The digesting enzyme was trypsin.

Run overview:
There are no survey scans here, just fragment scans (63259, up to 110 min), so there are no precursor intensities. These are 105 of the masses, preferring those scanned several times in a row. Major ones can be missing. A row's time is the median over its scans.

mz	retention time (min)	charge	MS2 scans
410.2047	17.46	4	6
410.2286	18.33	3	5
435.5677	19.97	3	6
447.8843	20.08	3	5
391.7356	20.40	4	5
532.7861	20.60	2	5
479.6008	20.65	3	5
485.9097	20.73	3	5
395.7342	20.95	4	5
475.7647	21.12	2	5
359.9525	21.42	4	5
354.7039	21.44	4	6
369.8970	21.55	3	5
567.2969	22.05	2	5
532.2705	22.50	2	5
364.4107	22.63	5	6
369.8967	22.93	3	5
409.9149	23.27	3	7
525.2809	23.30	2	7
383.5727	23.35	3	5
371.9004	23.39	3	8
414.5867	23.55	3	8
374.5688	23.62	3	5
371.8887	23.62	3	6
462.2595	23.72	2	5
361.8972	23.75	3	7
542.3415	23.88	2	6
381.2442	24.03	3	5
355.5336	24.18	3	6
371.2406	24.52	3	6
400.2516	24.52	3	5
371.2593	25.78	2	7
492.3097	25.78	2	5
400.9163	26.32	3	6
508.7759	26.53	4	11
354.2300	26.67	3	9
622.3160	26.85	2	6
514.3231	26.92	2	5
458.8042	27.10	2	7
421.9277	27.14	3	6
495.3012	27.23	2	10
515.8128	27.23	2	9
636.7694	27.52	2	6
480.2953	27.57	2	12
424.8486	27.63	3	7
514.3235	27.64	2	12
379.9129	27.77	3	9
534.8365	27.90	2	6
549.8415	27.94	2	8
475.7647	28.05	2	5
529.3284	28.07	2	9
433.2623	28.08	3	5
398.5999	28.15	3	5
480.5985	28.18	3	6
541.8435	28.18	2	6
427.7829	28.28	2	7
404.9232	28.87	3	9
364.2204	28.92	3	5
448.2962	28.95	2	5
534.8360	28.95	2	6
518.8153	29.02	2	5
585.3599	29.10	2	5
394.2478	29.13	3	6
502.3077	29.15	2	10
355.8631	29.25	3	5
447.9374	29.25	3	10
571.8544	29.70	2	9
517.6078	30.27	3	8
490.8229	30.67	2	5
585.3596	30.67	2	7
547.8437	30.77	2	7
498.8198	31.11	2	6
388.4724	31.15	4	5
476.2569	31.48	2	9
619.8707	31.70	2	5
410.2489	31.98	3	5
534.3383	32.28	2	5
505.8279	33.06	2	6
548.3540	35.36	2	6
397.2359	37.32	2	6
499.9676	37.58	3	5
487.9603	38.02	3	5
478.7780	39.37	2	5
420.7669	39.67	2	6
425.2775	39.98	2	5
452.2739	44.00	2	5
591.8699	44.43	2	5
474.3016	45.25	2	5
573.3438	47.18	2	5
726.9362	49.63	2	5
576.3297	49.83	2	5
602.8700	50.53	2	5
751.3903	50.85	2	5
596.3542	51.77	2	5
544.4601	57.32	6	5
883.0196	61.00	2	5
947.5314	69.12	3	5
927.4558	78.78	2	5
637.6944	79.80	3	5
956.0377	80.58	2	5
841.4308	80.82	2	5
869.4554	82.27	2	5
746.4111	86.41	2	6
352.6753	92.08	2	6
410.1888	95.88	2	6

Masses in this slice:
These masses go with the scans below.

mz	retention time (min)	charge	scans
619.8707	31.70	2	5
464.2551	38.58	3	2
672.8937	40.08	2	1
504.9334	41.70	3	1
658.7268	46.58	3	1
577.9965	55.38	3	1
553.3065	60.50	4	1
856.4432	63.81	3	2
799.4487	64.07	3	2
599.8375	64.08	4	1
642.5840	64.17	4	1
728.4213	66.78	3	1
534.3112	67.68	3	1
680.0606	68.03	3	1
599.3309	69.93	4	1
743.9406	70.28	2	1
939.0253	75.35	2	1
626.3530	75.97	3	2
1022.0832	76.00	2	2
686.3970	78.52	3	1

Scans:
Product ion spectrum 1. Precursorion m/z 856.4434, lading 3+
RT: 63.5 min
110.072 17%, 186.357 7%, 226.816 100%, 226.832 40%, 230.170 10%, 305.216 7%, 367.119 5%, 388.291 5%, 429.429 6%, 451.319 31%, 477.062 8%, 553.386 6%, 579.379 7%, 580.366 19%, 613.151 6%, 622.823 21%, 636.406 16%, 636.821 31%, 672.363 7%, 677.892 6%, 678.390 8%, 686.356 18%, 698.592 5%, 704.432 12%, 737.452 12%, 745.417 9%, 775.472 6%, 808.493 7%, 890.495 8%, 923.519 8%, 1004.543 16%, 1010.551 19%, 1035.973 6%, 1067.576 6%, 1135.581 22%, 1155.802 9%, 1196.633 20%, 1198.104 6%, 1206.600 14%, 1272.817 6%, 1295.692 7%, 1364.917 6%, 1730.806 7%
Annotation: 451.319 [y1 +K(+304.21)], 579.379 [y2 +Q], 636.406 [y3 +G], 737.452 [y4 +T], 808.493 [y5 +A], 923.519 [y6 +D], 1010.551 [y7 +S], 1196.633 [y8 +W], 1295.692 [y9 +V], 704.432 [b4], 775.472 [b5 +A], 890.495 [b6 +N(+0.98)], 1004.543 [b7 +N], 1135.581 [b8 +M], 636.821 [b9(2+) +H], 686.356 [b10(2+) +V], 110.072 [H immonium], 305.216 [cleaved tag]
Possible identities:
1. (+304.21)-LGTQAN(+0.98)NMHVWSDATGQK(+304.21), 95%

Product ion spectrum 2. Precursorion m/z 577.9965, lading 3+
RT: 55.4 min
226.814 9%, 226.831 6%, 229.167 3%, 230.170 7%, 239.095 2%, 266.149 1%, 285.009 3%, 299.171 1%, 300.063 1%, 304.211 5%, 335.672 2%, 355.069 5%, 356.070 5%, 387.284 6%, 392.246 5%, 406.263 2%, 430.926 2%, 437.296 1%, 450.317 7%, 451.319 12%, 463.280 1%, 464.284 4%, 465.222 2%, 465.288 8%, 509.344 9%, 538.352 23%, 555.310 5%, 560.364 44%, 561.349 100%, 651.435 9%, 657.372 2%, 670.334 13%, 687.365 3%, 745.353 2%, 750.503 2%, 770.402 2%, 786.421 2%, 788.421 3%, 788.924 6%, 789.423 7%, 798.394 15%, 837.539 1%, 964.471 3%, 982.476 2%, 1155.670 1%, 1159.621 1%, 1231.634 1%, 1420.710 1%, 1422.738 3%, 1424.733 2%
Annotation: 451.319 [y1 +K(+304.21)], 538.352 [y2 +S], 651.435 [y3 +I], 750.503 [y4 +V], 837.539 [y5 +S], 392.246 [b1 +(+304.21)-S], 555.310 [b2 +Y], 670.334 [b3 +D], 798.394 [b4 +Q], 982.476 [b6 +PS], 964.471 [b6-18], 770.402 [a4]
Possible identities:
1. (+304.21)-SYDQPSVISK(+304.21), 99%

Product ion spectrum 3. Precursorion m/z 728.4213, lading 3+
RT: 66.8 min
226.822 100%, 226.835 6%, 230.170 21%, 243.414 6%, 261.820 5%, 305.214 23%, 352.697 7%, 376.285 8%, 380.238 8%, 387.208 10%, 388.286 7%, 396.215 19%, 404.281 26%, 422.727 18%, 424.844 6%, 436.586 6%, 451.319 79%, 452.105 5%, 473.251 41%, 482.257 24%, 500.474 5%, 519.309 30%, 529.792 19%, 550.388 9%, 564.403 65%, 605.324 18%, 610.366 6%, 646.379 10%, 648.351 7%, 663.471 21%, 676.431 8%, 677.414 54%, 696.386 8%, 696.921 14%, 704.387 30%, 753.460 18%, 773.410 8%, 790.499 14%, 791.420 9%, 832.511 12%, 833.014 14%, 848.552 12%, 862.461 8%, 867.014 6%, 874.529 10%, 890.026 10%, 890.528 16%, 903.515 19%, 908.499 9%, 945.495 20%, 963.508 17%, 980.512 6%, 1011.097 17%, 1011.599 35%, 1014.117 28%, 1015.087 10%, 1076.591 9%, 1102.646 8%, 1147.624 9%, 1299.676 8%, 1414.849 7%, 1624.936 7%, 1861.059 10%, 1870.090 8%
Annotation: 451.319 [y1 +K(+304.21)], 564.403 [y2 +L], 663.471 [y3 +V], 848.552 [y5 +GQ], 696.921 [y11(2+)], 605.324 [b3 +(+304.21)-GQD], 704.387 [b4 +V], 791.420 [b5 +S], 862.461 [b6 +A], 963.508 [b7 +T], 1076.591 [b8 +L], 1147.624 [b9 +A], 773.410 [b5-18], 945.495 [b7-18], 305.214 [cleaved tag]
Possible identities:
1. (+304.21)-GQDVSATLATSGQVLK(+304.21), 99%

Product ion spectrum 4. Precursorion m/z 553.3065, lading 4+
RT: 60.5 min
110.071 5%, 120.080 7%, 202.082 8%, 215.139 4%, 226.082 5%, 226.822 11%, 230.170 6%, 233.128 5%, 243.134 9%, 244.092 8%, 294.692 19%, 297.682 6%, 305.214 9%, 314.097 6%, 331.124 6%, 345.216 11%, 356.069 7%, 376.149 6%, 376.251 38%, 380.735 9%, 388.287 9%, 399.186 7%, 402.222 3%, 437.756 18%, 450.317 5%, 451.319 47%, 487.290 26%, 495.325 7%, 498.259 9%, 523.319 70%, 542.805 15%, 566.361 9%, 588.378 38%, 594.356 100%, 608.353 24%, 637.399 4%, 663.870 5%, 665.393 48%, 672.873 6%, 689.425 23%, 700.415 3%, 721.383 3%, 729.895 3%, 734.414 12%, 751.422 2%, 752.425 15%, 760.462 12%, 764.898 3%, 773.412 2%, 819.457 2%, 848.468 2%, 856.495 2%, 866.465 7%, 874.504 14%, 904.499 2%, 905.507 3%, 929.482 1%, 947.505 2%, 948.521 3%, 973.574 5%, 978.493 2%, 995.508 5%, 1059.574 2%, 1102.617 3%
Annotation: 451.319 [y1 +K(+304.21)], 588.378 [y2 +H], 294.692 [y2(2+)], 689.425 [y3 +T], 345.216 [y3(2+)], 760.462 [y4 +A], 380.735 [y4(2+)], 874.504 [y5 +N], 437.756 [y5(2+)], 973.574 [y6 +V], 487.290 [y6(2+)], 1102.617 [y7 +E], 608.353 [y8(2+) +L], 672.873 [y9(2+) +E], 729.895 [y10(2+) +N], 773.412 [y11(2+) +S], 376.251 [b1 +(+304.21)-A], 523.319 [b2 +F], 594.356 [b3 +A], 665.393 [b4 +A], 752.425 [b5 +S], 866.465 [b6 +N], 995.508 [b7 +E], 856.495 [y5-18], 542.805 [y7-18(2+)], 663.870 [y9-18(2+)], 721.383 [y10-17(2+)], 764.898 [y11-17(2+)], 734.414 [b5-18], 495.325 [a2], 566.361 [a3], 637.399 [a4], 202.082 [int SN], 215.139 [int EL-28], 226.082 [int NE-18], 243.134 [int EL], 244.092 [int NE], 331.124 [int SNE], 110.071 [H immonium], 120.080 [F immonium], 305.214 [cleaved tag]
Possible identities:
1. (+304.21)-AFAASNELEVNATHK(+304.21), 99%

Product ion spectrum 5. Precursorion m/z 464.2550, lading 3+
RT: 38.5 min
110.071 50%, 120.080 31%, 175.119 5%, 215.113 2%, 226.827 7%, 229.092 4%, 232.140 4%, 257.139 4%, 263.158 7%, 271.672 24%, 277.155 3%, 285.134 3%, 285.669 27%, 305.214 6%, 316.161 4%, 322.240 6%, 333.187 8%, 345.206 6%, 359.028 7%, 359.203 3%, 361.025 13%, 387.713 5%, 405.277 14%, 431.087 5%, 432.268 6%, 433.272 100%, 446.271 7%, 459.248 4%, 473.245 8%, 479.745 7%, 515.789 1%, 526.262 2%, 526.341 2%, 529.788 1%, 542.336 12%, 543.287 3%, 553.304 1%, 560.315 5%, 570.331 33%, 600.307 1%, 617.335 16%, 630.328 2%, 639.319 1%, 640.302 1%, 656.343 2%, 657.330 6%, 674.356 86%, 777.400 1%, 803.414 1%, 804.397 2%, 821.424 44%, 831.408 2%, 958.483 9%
Annotation: 175.119 [y1 +R], 232.140 [y2 +G], 333.187 [y3 +T], 446.271 [y4 +L], 560.315 [y5 +N], 617.335 [y6 +G], 674.356 [y7 +G], 821.424 [y8 +F], 958.483 [y9 +H], 479.745 [y9(2+)], 433.272 [b1 +(+304.21)-Q], 570.331 [b2 +H], 285.669 [b2(2+)], 359.203 [b3(2+) +F], 387.713 [b4(2+) +G], 473.245 [b6(2+) +GN], 529.788 [b7(2+) +L], 215.113 [y2-17], 316.161 [y3-17], 543.287 [y5-17], 600.307 [y6-17], 656.343 [y7-18], 657.330 [y7-17], 803.414 [y8-18], 804.397 [y8-17], 553.304 [b2-17], 277.155 [b2-17(2+)], 405.277 [a1], 542.336 [a2], 229.092 [int GGN], 257.139 [int HF-28], 285.134 [int HF], 110.071 [H immonium], 120.080 [F immonium], 305.214 [cleaved tag]
Possible identities:
1. (+304.21)-QHFGGNLTGR, 99%

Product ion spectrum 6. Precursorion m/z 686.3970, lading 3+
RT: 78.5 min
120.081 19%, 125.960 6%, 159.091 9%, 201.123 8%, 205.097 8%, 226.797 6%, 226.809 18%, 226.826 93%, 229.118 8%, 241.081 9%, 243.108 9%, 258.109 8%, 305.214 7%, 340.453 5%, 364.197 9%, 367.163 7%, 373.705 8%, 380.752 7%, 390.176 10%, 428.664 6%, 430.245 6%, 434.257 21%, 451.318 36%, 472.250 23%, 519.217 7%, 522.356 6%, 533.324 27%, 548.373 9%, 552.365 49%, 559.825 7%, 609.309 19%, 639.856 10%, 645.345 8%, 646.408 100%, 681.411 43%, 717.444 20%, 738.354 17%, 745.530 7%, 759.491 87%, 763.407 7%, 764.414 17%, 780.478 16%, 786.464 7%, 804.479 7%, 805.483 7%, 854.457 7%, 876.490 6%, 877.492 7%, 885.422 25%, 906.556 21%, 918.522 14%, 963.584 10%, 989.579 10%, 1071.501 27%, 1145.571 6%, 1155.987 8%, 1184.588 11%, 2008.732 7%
Annotation: 451.318 [y1 +K(+304.21)], 552.365 [y2 +T], 681.411 [y3 +E], 780.478 [y4 +V], 434.257 [b1 +(+304.21)-E], 533.324 [b2 +V], 646.408 [b3 +L], 759.491 [b4 +I], 906.556 [b5 +F], 963.584 [b6 +G], 201.123 [int EV-28], 205.097 [int FG], 229.118 [int EV], 243.108 [int GGQ], 258.109 [int QE], 390.176 [int FGGQ], 120.081 [F immonium], 305.214 [cleaved tag]
Possible identities:
1. (+304.21)-EVLIFGGQEVETK(+304.21), 99%

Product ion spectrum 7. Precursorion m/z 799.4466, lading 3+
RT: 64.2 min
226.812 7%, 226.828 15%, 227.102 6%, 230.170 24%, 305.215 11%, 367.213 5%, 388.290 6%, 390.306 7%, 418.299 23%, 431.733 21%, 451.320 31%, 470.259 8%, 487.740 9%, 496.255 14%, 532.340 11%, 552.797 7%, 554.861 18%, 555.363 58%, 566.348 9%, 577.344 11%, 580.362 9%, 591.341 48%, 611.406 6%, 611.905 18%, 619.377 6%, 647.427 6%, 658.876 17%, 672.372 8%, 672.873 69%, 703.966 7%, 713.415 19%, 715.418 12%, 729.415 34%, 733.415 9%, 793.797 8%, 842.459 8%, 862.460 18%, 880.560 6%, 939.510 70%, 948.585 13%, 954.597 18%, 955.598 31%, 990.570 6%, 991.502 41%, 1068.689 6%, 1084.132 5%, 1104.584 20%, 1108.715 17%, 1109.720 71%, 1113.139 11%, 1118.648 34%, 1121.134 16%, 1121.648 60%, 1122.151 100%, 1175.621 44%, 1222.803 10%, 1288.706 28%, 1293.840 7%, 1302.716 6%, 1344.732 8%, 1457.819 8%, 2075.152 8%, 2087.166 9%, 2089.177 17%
Annotation: 451.320 [y1 +K(+304.21)], 566.348 [y2 +D], 713.415 [y3 +F], 842.459 [y4 +E], 939.510 [y5 +P], 470.259 [y5(2+)], 591.341 [b5(2+)], 1344.732 [b6 +Y], 672.873 [b6(2+)], 1457.819 [b7 +I], 729.415 [b7(2+)], 305.215 [cleaved tag]
Possible identities:
1. (+304.21)-K(+304.21)NNSEYIPEFDK(+304.21), 99%
Further peaks fit a co-eluting peptide: (+304.21)-INSNEELALPK(+304.21)EK(+304.21), charge 3, m/z 799.81; its peaks: 532.340 [b2], 580.362 [y2], 619.377 [b3], 733.415 [b4], 862.460 [b5], 991.502 [b6], 1104.584 [b7], 1109.720 [y4], 1175.621 [b8], 1222.803 [y5], 1288.706 [b9], 1293.840 [y6]

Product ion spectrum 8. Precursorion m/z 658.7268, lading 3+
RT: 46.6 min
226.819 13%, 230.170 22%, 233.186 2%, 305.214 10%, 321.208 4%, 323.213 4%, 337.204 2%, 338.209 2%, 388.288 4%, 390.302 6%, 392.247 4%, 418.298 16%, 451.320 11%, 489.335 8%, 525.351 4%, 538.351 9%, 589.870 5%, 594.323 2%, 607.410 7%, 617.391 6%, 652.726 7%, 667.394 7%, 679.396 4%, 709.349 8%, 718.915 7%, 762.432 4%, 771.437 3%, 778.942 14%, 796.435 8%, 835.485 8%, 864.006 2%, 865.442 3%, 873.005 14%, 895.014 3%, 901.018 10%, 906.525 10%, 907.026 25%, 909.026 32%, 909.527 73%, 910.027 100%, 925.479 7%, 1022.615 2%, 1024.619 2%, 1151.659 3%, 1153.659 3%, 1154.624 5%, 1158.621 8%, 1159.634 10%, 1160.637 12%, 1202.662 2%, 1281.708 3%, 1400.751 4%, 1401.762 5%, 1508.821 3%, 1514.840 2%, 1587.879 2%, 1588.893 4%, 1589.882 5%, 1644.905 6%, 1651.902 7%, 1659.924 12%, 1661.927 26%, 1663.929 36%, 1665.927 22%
Annotation: 451.320 [y1 +K(+304.21)], 538.351 [y2 +S], 667.394 [y3 +E], 796.435 [y4 +E], 925.479 [y5 +E], 679.396 [y6(2+) +K(+304.21)], 778.942 [y8(2+) +AQ], 418.298 [b1 +(+304.21)-L], 489.335 [b2 +A], 617.391 [b3 +Q], 525.351 [b4(2+) +K(+304.21)], 589.870 [b5(2+) +E], 718.915 [b7(2+) +EE], 762.432 [b8(2+) +S], 390.302 [a1], 652.726 [parent-18(3+)], 305.214 [cleaved tag]
Possible identities:
1. (+304.21)-LAQK(+304.21)EEESK(+304.21), 99%

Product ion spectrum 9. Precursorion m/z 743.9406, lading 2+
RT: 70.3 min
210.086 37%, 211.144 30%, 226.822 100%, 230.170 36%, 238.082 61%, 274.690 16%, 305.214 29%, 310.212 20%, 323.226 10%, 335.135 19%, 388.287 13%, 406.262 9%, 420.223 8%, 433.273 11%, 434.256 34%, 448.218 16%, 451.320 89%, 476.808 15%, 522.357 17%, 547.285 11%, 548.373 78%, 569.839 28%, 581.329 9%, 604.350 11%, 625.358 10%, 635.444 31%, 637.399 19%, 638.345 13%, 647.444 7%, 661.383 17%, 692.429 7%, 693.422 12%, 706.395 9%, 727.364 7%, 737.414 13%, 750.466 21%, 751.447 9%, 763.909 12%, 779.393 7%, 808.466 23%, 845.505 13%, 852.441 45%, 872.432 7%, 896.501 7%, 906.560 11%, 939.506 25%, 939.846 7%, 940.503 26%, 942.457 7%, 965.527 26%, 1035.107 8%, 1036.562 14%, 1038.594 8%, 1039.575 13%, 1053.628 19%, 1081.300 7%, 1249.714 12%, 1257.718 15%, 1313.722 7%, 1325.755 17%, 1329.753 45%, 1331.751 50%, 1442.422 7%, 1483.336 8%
Annotation: 451.320 [y1 +K(+304.21)], 522.357 [y2 +A], 635.444 [y3 +L], 750.466 [y4 +N(+0.98)], 906.560 [y6 +GV], 1053.628 [y7 +F], 434.256 [b1 +(+304.21)-E], 581.329 [b2 +F], 638.345 [b3 +G], 737.414 [b4 +V], 852.441 [b5 +N(+0.98)], 965.527 [b6 +L], 1036.562 [b7 +A], 406.262 [a1], 305.214 [cleaved tag]
Possible identities:
1. (+304.21)-EFGVN(+0.98)LAK(+304.21), 99%

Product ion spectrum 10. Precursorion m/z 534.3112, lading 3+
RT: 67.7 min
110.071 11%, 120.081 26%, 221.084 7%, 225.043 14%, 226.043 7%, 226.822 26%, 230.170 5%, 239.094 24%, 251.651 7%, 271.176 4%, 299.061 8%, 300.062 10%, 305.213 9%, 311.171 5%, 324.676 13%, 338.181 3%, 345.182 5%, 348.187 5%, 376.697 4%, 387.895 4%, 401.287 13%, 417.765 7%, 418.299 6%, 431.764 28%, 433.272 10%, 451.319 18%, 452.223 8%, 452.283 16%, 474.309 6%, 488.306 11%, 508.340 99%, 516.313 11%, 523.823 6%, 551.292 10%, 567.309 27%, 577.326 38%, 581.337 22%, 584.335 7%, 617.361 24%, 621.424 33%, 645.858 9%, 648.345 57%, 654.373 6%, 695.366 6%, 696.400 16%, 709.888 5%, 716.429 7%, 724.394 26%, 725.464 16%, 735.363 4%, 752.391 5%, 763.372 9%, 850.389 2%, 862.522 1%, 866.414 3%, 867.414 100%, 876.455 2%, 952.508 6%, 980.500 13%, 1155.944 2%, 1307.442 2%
Annotation: 451.319 [y1 +K(+304.21)], 508.340 [y2 +G], 621.424 [y3 +I], 452.283 [b1 +(+304.21)-F], 567.309 [b2 +D], 695.366 [b3 +Q], 752.391 [b4 +G], 867.414 [b5 +D], 980.500 [b6 +I], 735.363 [b4-17], 850.389 [b5-17], 120.081 [F immonium], 305.213 [cleaved tag]
Possible identities:
1. (+304.21)-FDQGDIIGK(+304.21), 99%
Further peaks fit a co-eluting peptide: (+304.21)-QSGFLDPVNYR, charge 3, m/z 533.95; its peaks: 338.181 [y2], 452.223 [y3], 551.292 [y4], 577.326 [b3], 648.345 [y5], 724.394 [b4], 763.372 [y6], 876.455 [y7], 952.508 [b6]

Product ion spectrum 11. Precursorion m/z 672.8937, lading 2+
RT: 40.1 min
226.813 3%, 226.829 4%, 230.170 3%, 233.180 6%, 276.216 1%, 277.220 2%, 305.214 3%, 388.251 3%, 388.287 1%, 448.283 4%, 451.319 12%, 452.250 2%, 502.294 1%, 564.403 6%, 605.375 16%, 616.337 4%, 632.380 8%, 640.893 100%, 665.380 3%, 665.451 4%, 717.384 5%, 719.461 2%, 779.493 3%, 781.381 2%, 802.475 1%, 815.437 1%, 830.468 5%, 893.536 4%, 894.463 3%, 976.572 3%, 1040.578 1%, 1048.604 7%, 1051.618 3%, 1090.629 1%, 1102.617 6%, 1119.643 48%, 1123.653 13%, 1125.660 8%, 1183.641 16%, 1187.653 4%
Annotation: 451.319 [y1 +K(+304.21)], 564.403 [y2 +I], 665.451 [y3 +T], 893.536 [y6 +GNG], 452.250 [b1 +(+304.21)-M(+15.99)], 781.381 [b5], 894.463 [b6 +I], 616.337 [b4-64], 717.384 [b5-64], 830.468 [b6-64], 640.893 [parent-64(2+)], 305.214 [cleaved tag]
Possible identities:
1. (+304.21)-M(+15.99)GNGTIK(+304.21), 90%

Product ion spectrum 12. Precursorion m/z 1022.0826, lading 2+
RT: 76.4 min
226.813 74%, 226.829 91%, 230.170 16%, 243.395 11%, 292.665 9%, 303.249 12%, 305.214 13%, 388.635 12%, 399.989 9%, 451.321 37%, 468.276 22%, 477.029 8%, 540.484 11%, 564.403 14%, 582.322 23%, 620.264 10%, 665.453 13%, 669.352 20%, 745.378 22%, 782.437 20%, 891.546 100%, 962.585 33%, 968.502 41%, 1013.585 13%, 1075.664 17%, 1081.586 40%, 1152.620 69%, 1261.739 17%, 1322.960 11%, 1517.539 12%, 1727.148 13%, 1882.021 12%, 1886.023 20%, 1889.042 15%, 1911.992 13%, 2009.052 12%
Annotation: 451.321 [y1 +K(+304.21)], 564.403 [y2 +L], 665.453 [y3 +T], 891.546 [y5 +PE], 962.585 [y6 +A], 1075.664 [y7 +L], 1261.739 [y9 +GE], 468.276 [b1 +(+304.21)-Y], 582.322 [b2 +N], 669.352 [b3 +S], 782.437 [b4 +L], 968.502 [b6 +GE], 1081.586 [b7 +L], 1152.620 [b8 +A], 305.214 [cleaved tag]
Possible identities:
1. (+304.21)-YNSLGELAPETLK(+304.21), 99%

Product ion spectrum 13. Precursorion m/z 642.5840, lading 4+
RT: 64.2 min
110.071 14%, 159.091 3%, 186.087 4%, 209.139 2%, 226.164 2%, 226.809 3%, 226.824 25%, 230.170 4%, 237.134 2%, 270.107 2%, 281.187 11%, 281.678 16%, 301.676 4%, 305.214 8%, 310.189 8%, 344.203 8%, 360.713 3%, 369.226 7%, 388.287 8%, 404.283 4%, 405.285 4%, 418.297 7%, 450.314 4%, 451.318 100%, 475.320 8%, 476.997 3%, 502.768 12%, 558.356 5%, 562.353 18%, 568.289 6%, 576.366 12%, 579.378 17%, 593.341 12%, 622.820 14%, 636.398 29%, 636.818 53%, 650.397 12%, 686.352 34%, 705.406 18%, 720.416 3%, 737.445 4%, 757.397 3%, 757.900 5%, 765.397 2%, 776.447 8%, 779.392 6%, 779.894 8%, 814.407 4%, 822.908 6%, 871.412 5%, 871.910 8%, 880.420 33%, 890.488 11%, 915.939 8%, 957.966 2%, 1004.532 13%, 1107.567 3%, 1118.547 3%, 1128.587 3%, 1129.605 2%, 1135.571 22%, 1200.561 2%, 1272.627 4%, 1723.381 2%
The same neutral mass as scan 1, at another charge. A modification may sit on another residue here, which would move the fragments between the two sites. The peaks in common include that scan's b7, b8, b9(2+), b10(2+), y1, y2, y3 and y4.
Annotation: 451.318 [y1 +K(+304.21)], 226.164 [y1(2+)], 579.378 [y2 +Q], 636.398 [y3 +G], 737.445 [y4 +T], 369.226 [y4(2+)], 418.297 [b1 +(+304.21)-L], 475.320 [b2 +G], 576.366 [b3 +T], 705.406 [b4 +Q(+0.98)], 776.447 [b5 +A], 890.488 [b6 +N], 1004.532 [b7 +N], 1135.571 [b8 +M], 1272.627 [b9 +H], 636.818 [b9(2+)], 686.352 [b10(2+) +V], 779.392 [b11(2+) +W], 822.908 [b12(2+) +S], 880.420 [b13(2+) +D], 915.939 [b14(2+) +A], 562.353 [y2-17], 281.678 [y2-17(2+)], 310.189 [y3-17(2+)], 720.416 [y4-17], 360.713 [y4-17(2+)], 558.356 [b3-18], 1118.547 [b8-17], 871.412 [b13-18(2+)], 871.910 [b13-17(2+)], 186.087 [int AN], 209.139 [int HV-28], 237.134 [int HV], 110.071 [H immonium], 159.091 [W immonium], 305.214 [cleaved tag], 779.894 [b11(2+)+i]
Possible identities:
1. (+304.21)-LGTQ(+0.98)ANNMHVWSDATGQK(+304.21), 99%

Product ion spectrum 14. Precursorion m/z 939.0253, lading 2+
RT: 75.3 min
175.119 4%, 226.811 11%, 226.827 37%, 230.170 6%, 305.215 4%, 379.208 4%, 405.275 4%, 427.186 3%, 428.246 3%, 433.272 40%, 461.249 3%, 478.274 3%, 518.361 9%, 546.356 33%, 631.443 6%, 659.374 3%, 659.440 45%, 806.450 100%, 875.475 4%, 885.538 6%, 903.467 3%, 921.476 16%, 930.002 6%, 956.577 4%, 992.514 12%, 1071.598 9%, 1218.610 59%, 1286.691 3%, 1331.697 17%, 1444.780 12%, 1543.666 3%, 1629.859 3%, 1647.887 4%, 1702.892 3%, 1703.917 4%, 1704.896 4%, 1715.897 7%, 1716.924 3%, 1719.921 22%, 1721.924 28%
Annotation: 175.119 [y1 +R], 379.208 [y3 +GF], 478.274 [y4 +V], 806.450 [y7 +SQI], 921.476 [y8 +N(+0.98)], 992.514 [y9 +A], 1218.610 [y11 +PE], 1331.697 [y12 +L], 1444.780 [y13 +I], 433.272 [b1 +(+304.21)-Q], 546.356 [b2 +I], 659.440 [b3 +L], 885.538 [b5 +PE], 956.577 [b6 +A], 1071.598 [b7 +N(+0.98)], 1286.691 [b9 +SQ], 903.467 [y8-18], 405.275 [a1], 518.361 [a2], 631.443 [a3], 305.215 [cleaved tag]
Possible identities:
1. (+304.21)-QILPEAN(+0.98)SQIVGFR, 99%

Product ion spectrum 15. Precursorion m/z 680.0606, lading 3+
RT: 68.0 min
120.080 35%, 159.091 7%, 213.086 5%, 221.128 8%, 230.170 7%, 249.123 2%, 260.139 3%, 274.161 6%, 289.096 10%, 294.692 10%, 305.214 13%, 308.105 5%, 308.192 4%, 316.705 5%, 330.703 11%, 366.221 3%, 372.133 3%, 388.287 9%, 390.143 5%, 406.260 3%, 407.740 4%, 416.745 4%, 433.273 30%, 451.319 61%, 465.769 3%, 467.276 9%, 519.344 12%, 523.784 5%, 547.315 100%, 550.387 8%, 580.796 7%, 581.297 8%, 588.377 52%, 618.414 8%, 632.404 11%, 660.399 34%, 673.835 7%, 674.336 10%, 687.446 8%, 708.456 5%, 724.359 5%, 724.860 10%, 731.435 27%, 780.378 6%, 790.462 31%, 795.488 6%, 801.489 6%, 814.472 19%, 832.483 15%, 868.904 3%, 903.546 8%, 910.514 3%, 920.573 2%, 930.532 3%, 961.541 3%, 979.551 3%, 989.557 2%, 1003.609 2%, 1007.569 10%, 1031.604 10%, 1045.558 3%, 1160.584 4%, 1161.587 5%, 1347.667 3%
Annotation: 451.319 [y1 +K(+304.21)], 550.387 [y2 +V], 708.456 [y4 +GT], 795.488 [y5 +S], 910.514 [y6 +D], 1007.569 [y7 +P], 406.260 [b1 +(+304.21)-T], 519.344 [b2 +L], 618.414 [b3 +V], 790.462 [b5 +GD], 903.546 [b6 +L], 1031.604 [b7 +Q], 989.557 [y7-18], 1003.609 [a7], 305.214 [cleaved tag]
Possible identities:
1. (+304.21)-TLVGDLQPDSGTVK(+304.21), 99%

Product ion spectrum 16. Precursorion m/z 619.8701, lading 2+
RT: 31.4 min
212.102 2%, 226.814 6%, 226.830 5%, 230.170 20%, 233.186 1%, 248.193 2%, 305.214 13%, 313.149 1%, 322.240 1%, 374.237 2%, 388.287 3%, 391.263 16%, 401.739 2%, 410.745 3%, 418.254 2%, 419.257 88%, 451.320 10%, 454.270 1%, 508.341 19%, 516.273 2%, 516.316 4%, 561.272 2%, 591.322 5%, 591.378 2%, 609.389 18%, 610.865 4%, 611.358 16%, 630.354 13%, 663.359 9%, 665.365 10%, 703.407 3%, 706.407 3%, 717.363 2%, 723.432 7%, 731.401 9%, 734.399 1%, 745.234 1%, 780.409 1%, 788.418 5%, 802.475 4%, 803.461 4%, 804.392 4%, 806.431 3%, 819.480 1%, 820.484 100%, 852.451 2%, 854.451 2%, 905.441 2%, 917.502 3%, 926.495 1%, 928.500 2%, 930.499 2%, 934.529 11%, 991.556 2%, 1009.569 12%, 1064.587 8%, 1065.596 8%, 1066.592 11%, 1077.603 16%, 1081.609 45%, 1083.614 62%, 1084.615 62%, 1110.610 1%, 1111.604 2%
Annotation: -
Possible identities: unidentified

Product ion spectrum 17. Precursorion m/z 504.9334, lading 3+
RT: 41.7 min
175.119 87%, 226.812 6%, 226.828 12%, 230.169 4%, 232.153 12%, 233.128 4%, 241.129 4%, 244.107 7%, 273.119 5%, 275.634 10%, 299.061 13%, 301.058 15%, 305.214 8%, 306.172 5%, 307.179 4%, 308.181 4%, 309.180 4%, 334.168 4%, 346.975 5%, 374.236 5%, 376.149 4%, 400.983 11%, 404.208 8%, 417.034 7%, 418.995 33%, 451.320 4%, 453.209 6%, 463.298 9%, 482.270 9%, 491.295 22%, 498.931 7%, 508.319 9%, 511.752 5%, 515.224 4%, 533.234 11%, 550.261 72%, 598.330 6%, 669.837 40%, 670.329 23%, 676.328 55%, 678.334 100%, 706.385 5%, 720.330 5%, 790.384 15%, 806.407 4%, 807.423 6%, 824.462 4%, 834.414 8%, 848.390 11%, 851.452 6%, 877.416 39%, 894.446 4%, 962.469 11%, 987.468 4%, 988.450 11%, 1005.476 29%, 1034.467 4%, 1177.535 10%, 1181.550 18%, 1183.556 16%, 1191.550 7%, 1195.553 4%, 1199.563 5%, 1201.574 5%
Annotation: 175.119 [y1 +R], 453.209 [y3 +YD], 550.261 [y4 +P], 275.634 [y4(2+)], 404.208 [y6(2+) +TR], 894.446 [y7 +S], 511.752 [y8(2+) +Q], 491.295 [b1 +(+304.21)-W], 706.385 [b3 +QS], 807.423 [b4 +T], 482.270 [b5(2+) +R], 669.837 [b8(2+) +PYD], 273.119 [y2-17], 533.234 [y4-17], 790.384 [y6-17], 877.416 [y7-17], 1005.476 [y8-17], 463.298 [a1], 498.931 [parent-18(3+)], 376.149 [int PYD], 305.214 [cleaved tag]
Possible identities:
1. (+304.21)-WQSTRPYDR, 99%

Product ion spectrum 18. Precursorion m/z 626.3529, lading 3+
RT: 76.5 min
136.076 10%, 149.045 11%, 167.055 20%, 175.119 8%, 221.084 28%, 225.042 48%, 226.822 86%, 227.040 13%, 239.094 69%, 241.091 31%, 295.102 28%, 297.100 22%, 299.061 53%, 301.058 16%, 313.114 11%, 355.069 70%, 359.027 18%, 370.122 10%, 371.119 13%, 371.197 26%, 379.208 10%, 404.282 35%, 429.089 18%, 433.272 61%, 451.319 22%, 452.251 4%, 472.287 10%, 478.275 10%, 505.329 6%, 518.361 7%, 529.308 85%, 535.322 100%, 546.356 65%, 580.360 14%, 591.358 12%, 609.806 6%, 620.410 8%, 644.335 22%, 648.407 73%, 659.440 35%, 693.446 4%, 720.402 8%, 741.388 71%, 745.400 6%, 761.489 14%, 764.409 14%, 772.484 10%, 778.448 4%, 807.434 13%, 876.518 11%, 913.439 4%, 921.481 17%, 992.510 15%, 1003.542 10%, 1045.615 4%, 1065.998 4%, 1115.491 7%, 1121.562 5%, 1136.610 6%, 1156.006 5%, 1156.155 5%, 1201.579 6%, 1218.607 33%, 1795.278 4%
The same neutral mass as scan 14, in a different charge state. A modification may sit on another residue here, which would move the fragments between the two sites. Shared peaks include that scan's b2, b3, y1, y3, y4, y8, y9 and y11.
Annotation: 175.119 [y1 +R], 379.208 [y3 +GF], 478.275 [y4 +V], 591.358 [y5 +I], 720.402 [y6 +Q(+0.98)], 807.434 [y7 +S], 921.481 [y8 +N], 992.510 [y9 +A], 1121.562 [y10 +E], 1218.607 [y11 +P], 609.806 [y11(2+)], 433.272 [b1 +(+304.21)-Q], 546.356 [b2 +I], 659.440 [b3 +L], 1201.579 [y11-17], 518.361 [a2]
Possible identities:
1. (+304.21)-QILPEANSQ(+0.98)IVGFR, 99%

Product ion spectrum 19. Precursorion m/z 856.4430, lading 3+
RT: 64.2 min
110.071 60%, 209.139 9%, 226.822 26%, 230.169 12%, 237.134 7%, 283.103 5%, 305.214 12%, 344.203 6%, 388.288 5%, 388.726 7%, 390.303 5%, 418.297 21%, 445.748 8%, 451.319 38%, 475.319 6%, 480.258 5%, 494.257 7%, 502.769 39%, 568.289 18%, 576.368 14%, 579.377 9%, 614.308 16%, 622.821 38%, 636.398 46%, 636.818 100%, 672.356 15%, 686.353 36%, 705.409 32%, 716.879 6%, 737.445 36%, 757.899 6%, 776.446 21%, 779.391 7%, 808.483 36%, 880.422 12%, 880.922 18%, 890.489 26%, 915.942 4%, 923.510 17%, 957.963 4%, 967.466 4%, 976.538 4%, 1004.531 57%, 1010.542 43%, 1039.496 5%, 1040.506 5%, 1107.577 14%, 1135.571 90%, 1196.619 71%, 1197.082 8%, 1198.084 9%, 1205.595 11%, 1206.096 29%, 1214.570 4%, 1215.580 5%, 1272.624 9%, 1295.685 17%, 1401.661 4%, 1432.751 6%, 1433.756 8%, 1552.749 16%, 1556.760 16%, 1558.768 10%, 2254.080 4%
Same neutral mass as scan 13, at another charge and at about the same time. Shared peaks include that scan's b10(2+), b11(2+), b13(2+), b14(2+), y1, y2, y3 and y4.
Annotation: 451.319 [y1 +K(+304.21)], 579.377 [y2 +Q], 636.398 [y3 +G], 737.445 [y4 +T], 808.483 [y5 +A], 923.510 [y6 +D], 1010.542 [y7 +S], 1196.619 [y8 +W], 1295.685 [y9 +V], 1432.751 [y10 +H], 716.879 [y10(2+)], 418.297 [b1 +(+304.21)-L], 475.319 [b2 +G], 576.368 [b3 +T], 705.409 [b4 +Q(+0.98)], 776.446 [b5 +A], 890.489 [b6 +N], 1004.531 [b7 +N], 1135.571 [b8 +M], 1272.624 [b9 +H], 636.818 [b9(2+)], 686.353 [b10(2+) +V], 779.391 [b11(2+) +W], 880.422 [b13(2+) +SD], 915.942 [b14(2+) +A], 390.303 [a1], 976.538 [a7], 1107.577 [a8], 209.139 [int HV-28], 237.134 [int HV], 110.071 [H immonium], 305.214 [cleaved tag], 880.922 [b13(2+)+i], 1433.756 [y10+i]
Possible identities:
1. (+304.21)-LGTQ(+0.98)ANNMHVWSDATGQK(+304.21), 99%

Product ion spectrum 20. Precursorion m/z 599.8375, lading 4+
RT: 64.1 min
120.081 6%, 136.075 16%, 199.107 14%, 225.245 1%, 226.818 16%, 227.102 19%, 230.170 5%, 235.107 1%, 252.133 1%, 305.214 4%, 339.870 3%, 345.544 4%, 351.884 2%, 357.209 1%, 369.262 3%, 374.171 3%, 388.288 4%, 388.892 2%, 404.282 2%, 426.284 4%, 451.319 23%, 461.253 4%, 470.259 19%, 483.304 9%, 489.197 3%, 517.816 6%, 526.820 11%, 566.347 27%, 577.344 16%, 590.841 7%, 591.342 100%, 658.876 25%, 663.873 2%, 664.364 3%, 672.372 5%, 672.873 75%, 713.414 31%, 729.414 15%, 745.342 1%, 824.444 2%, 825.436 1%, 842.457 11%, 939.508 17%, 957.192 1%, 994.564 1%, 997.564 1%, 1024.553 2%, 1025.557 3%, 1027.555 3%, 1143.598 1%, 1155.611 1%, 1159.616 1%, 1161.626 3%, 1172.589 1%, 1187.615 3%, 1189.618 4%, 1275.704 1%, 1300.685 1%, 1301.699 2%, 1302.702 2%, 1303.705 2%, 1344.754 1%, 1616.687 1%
Same neutral mass as scan 7, in a different charge state and at about the same time. Recurring here: that scan's b6(2+), b7(2+), y1, y2, y3, y4, y5 and y5(2+).
Annotation: 451.319 [y1 +K(+304.21)], 566.347 [y2 +D], 713.414 [y3 +F], 357.209 [y3(2+)], 842.457 [y4 +E], 939.508 [y5 +P], 470.259 [y5(2+)], 369.262 [b1(2+) +(+304.21)-K(+304.21)], 426.284 [b2(2+) +N], 483.304 [b3(2+) +N], 526.820 [b4(2+) +S], 591.342 [b5(2+) +E], 672.873 [b6(2+) +Y], 729.414 [b7(2+) +I], 824.444 [y4-18], 825.436 [y4-17], 461.253 [y5-18(2+)], 517.816 [b4-18(2+)], 663.873 [b6-18(2+)], 664.364 [b6-17(2+)], 199.107 [int PE-28], 227.102 [int PE], 374.171 [int PEF], 489.197 [int PEFD], 120.081 [F immonium], 136.075 [Y immonium], 305.214 [cleaved tag]
Possible identities:
1. (+304.21)-K(+304.21)NNSEYIPEFDK(+304.21), 99%

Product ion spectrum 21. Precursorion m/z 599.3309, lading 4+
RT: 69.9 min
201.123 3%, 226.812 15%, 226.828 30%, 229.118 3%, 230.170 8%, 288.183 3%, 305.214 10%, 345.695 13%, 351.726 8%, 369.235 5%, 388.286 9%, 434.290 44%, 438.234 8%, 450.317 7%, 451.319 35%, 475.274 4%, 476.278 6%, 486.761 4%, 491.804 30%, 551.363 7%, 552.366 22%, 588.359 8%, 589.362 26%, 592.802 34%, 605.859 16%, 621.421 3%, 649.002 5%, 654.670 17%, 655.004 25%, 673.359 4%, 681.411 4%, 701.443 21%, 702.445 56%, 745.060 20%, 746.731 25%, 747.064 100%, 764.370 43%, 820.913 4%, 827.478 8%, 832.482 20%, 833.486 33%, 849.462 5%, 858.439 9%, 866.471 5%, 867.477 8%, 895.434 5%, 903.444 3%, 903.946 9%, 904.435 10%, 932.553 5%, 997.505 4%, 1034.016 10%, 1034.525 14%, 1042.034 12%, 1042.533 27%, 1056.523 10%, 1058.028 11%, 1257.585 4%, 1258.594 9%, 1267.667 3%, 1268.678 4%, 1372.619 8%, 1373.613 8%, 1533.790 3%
Annotation: 451.319 [y1 +K(+304.21)], 434.290 [y4(2+) +IFR], 491.804 [y5(2+) +D], 605.859 [y7(2+) +LD], 288.183 [b3(2+) +(+304.21)-GGR], 345.695 [b4(2+) +D], 438.234 [b6(2+) +QG], 486.761 [b7(2+) +P], 592.802 [b9(2+) +PD], 764.370 [b12(2+) +LDD], 820.913 [b13(2+) +I], 369.235 [y3-17(2+)], 673.359 [b4-17], 858.439 [b6-17], 305.214 [cleaved tag]
Possible identities:
1. (+304.21)-GGRDQGPPDLDDIFRK(+304.21), 99%

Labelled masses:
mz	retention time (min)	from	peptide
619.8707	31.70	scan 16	unknown
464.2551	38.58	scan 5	(+304.21)-QHFGGNLTGR
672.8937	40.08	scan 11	(+304.21)-M(+15.99)GNGTIK(+304.21)
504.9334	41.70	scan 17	(+304.21)-WQSTRPYDR
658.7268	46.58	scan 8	(+304.21)-LAQK(+304.21)EEESK(+304.21)
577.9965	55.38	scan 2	(+304.21)-SYDQPSVISK(+304.21)
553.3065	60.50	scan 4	(+304.21)-AFAASNELEVNATHK(+304.21)
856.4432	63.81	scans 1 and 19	(+304.21)-LGTQ(+0.98)ANNMHVWSDATGQK(+304.21)
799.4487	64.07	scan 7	(+304.21)-K(+304.21)NNSEYIPEFDK(+304.21)
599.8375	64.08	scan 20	(+304.21)-K(+304.21)NNSEYIPEFDK(+304.21)
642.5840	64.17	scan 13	(+304.21)-LGTQ(+0.98)ANNMHVWSDATGQK(+304.21)
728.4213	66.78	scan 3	(+304.21)-GQDVSATLATSGQVLK(+304.21)
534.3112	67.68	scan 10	(+304.21)-FDQGDIIGK(+304.21)
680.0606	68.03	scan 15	(+304.21)-TLVGDLQPDSGTVK(+304.21)
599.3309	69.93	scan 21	(+304.21)-GGRDQGPPDLDDIFRK(+304.21)
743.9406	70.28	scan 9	(+304.21)-EFGVN(+0.98)LAK(+304.21)
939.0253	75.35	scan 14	(+304.21)-QILPEAN(+0.98)SQIVGFR
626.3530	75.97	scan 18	(+304.21)-QILPEANSQ(+0.98)IVGFR
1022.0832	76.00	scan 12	(+304.21)-YNSLGELAPETLK(+304.21)
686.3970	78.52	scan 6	(+304.21)-EVLIFGGQEVETK(+304.21)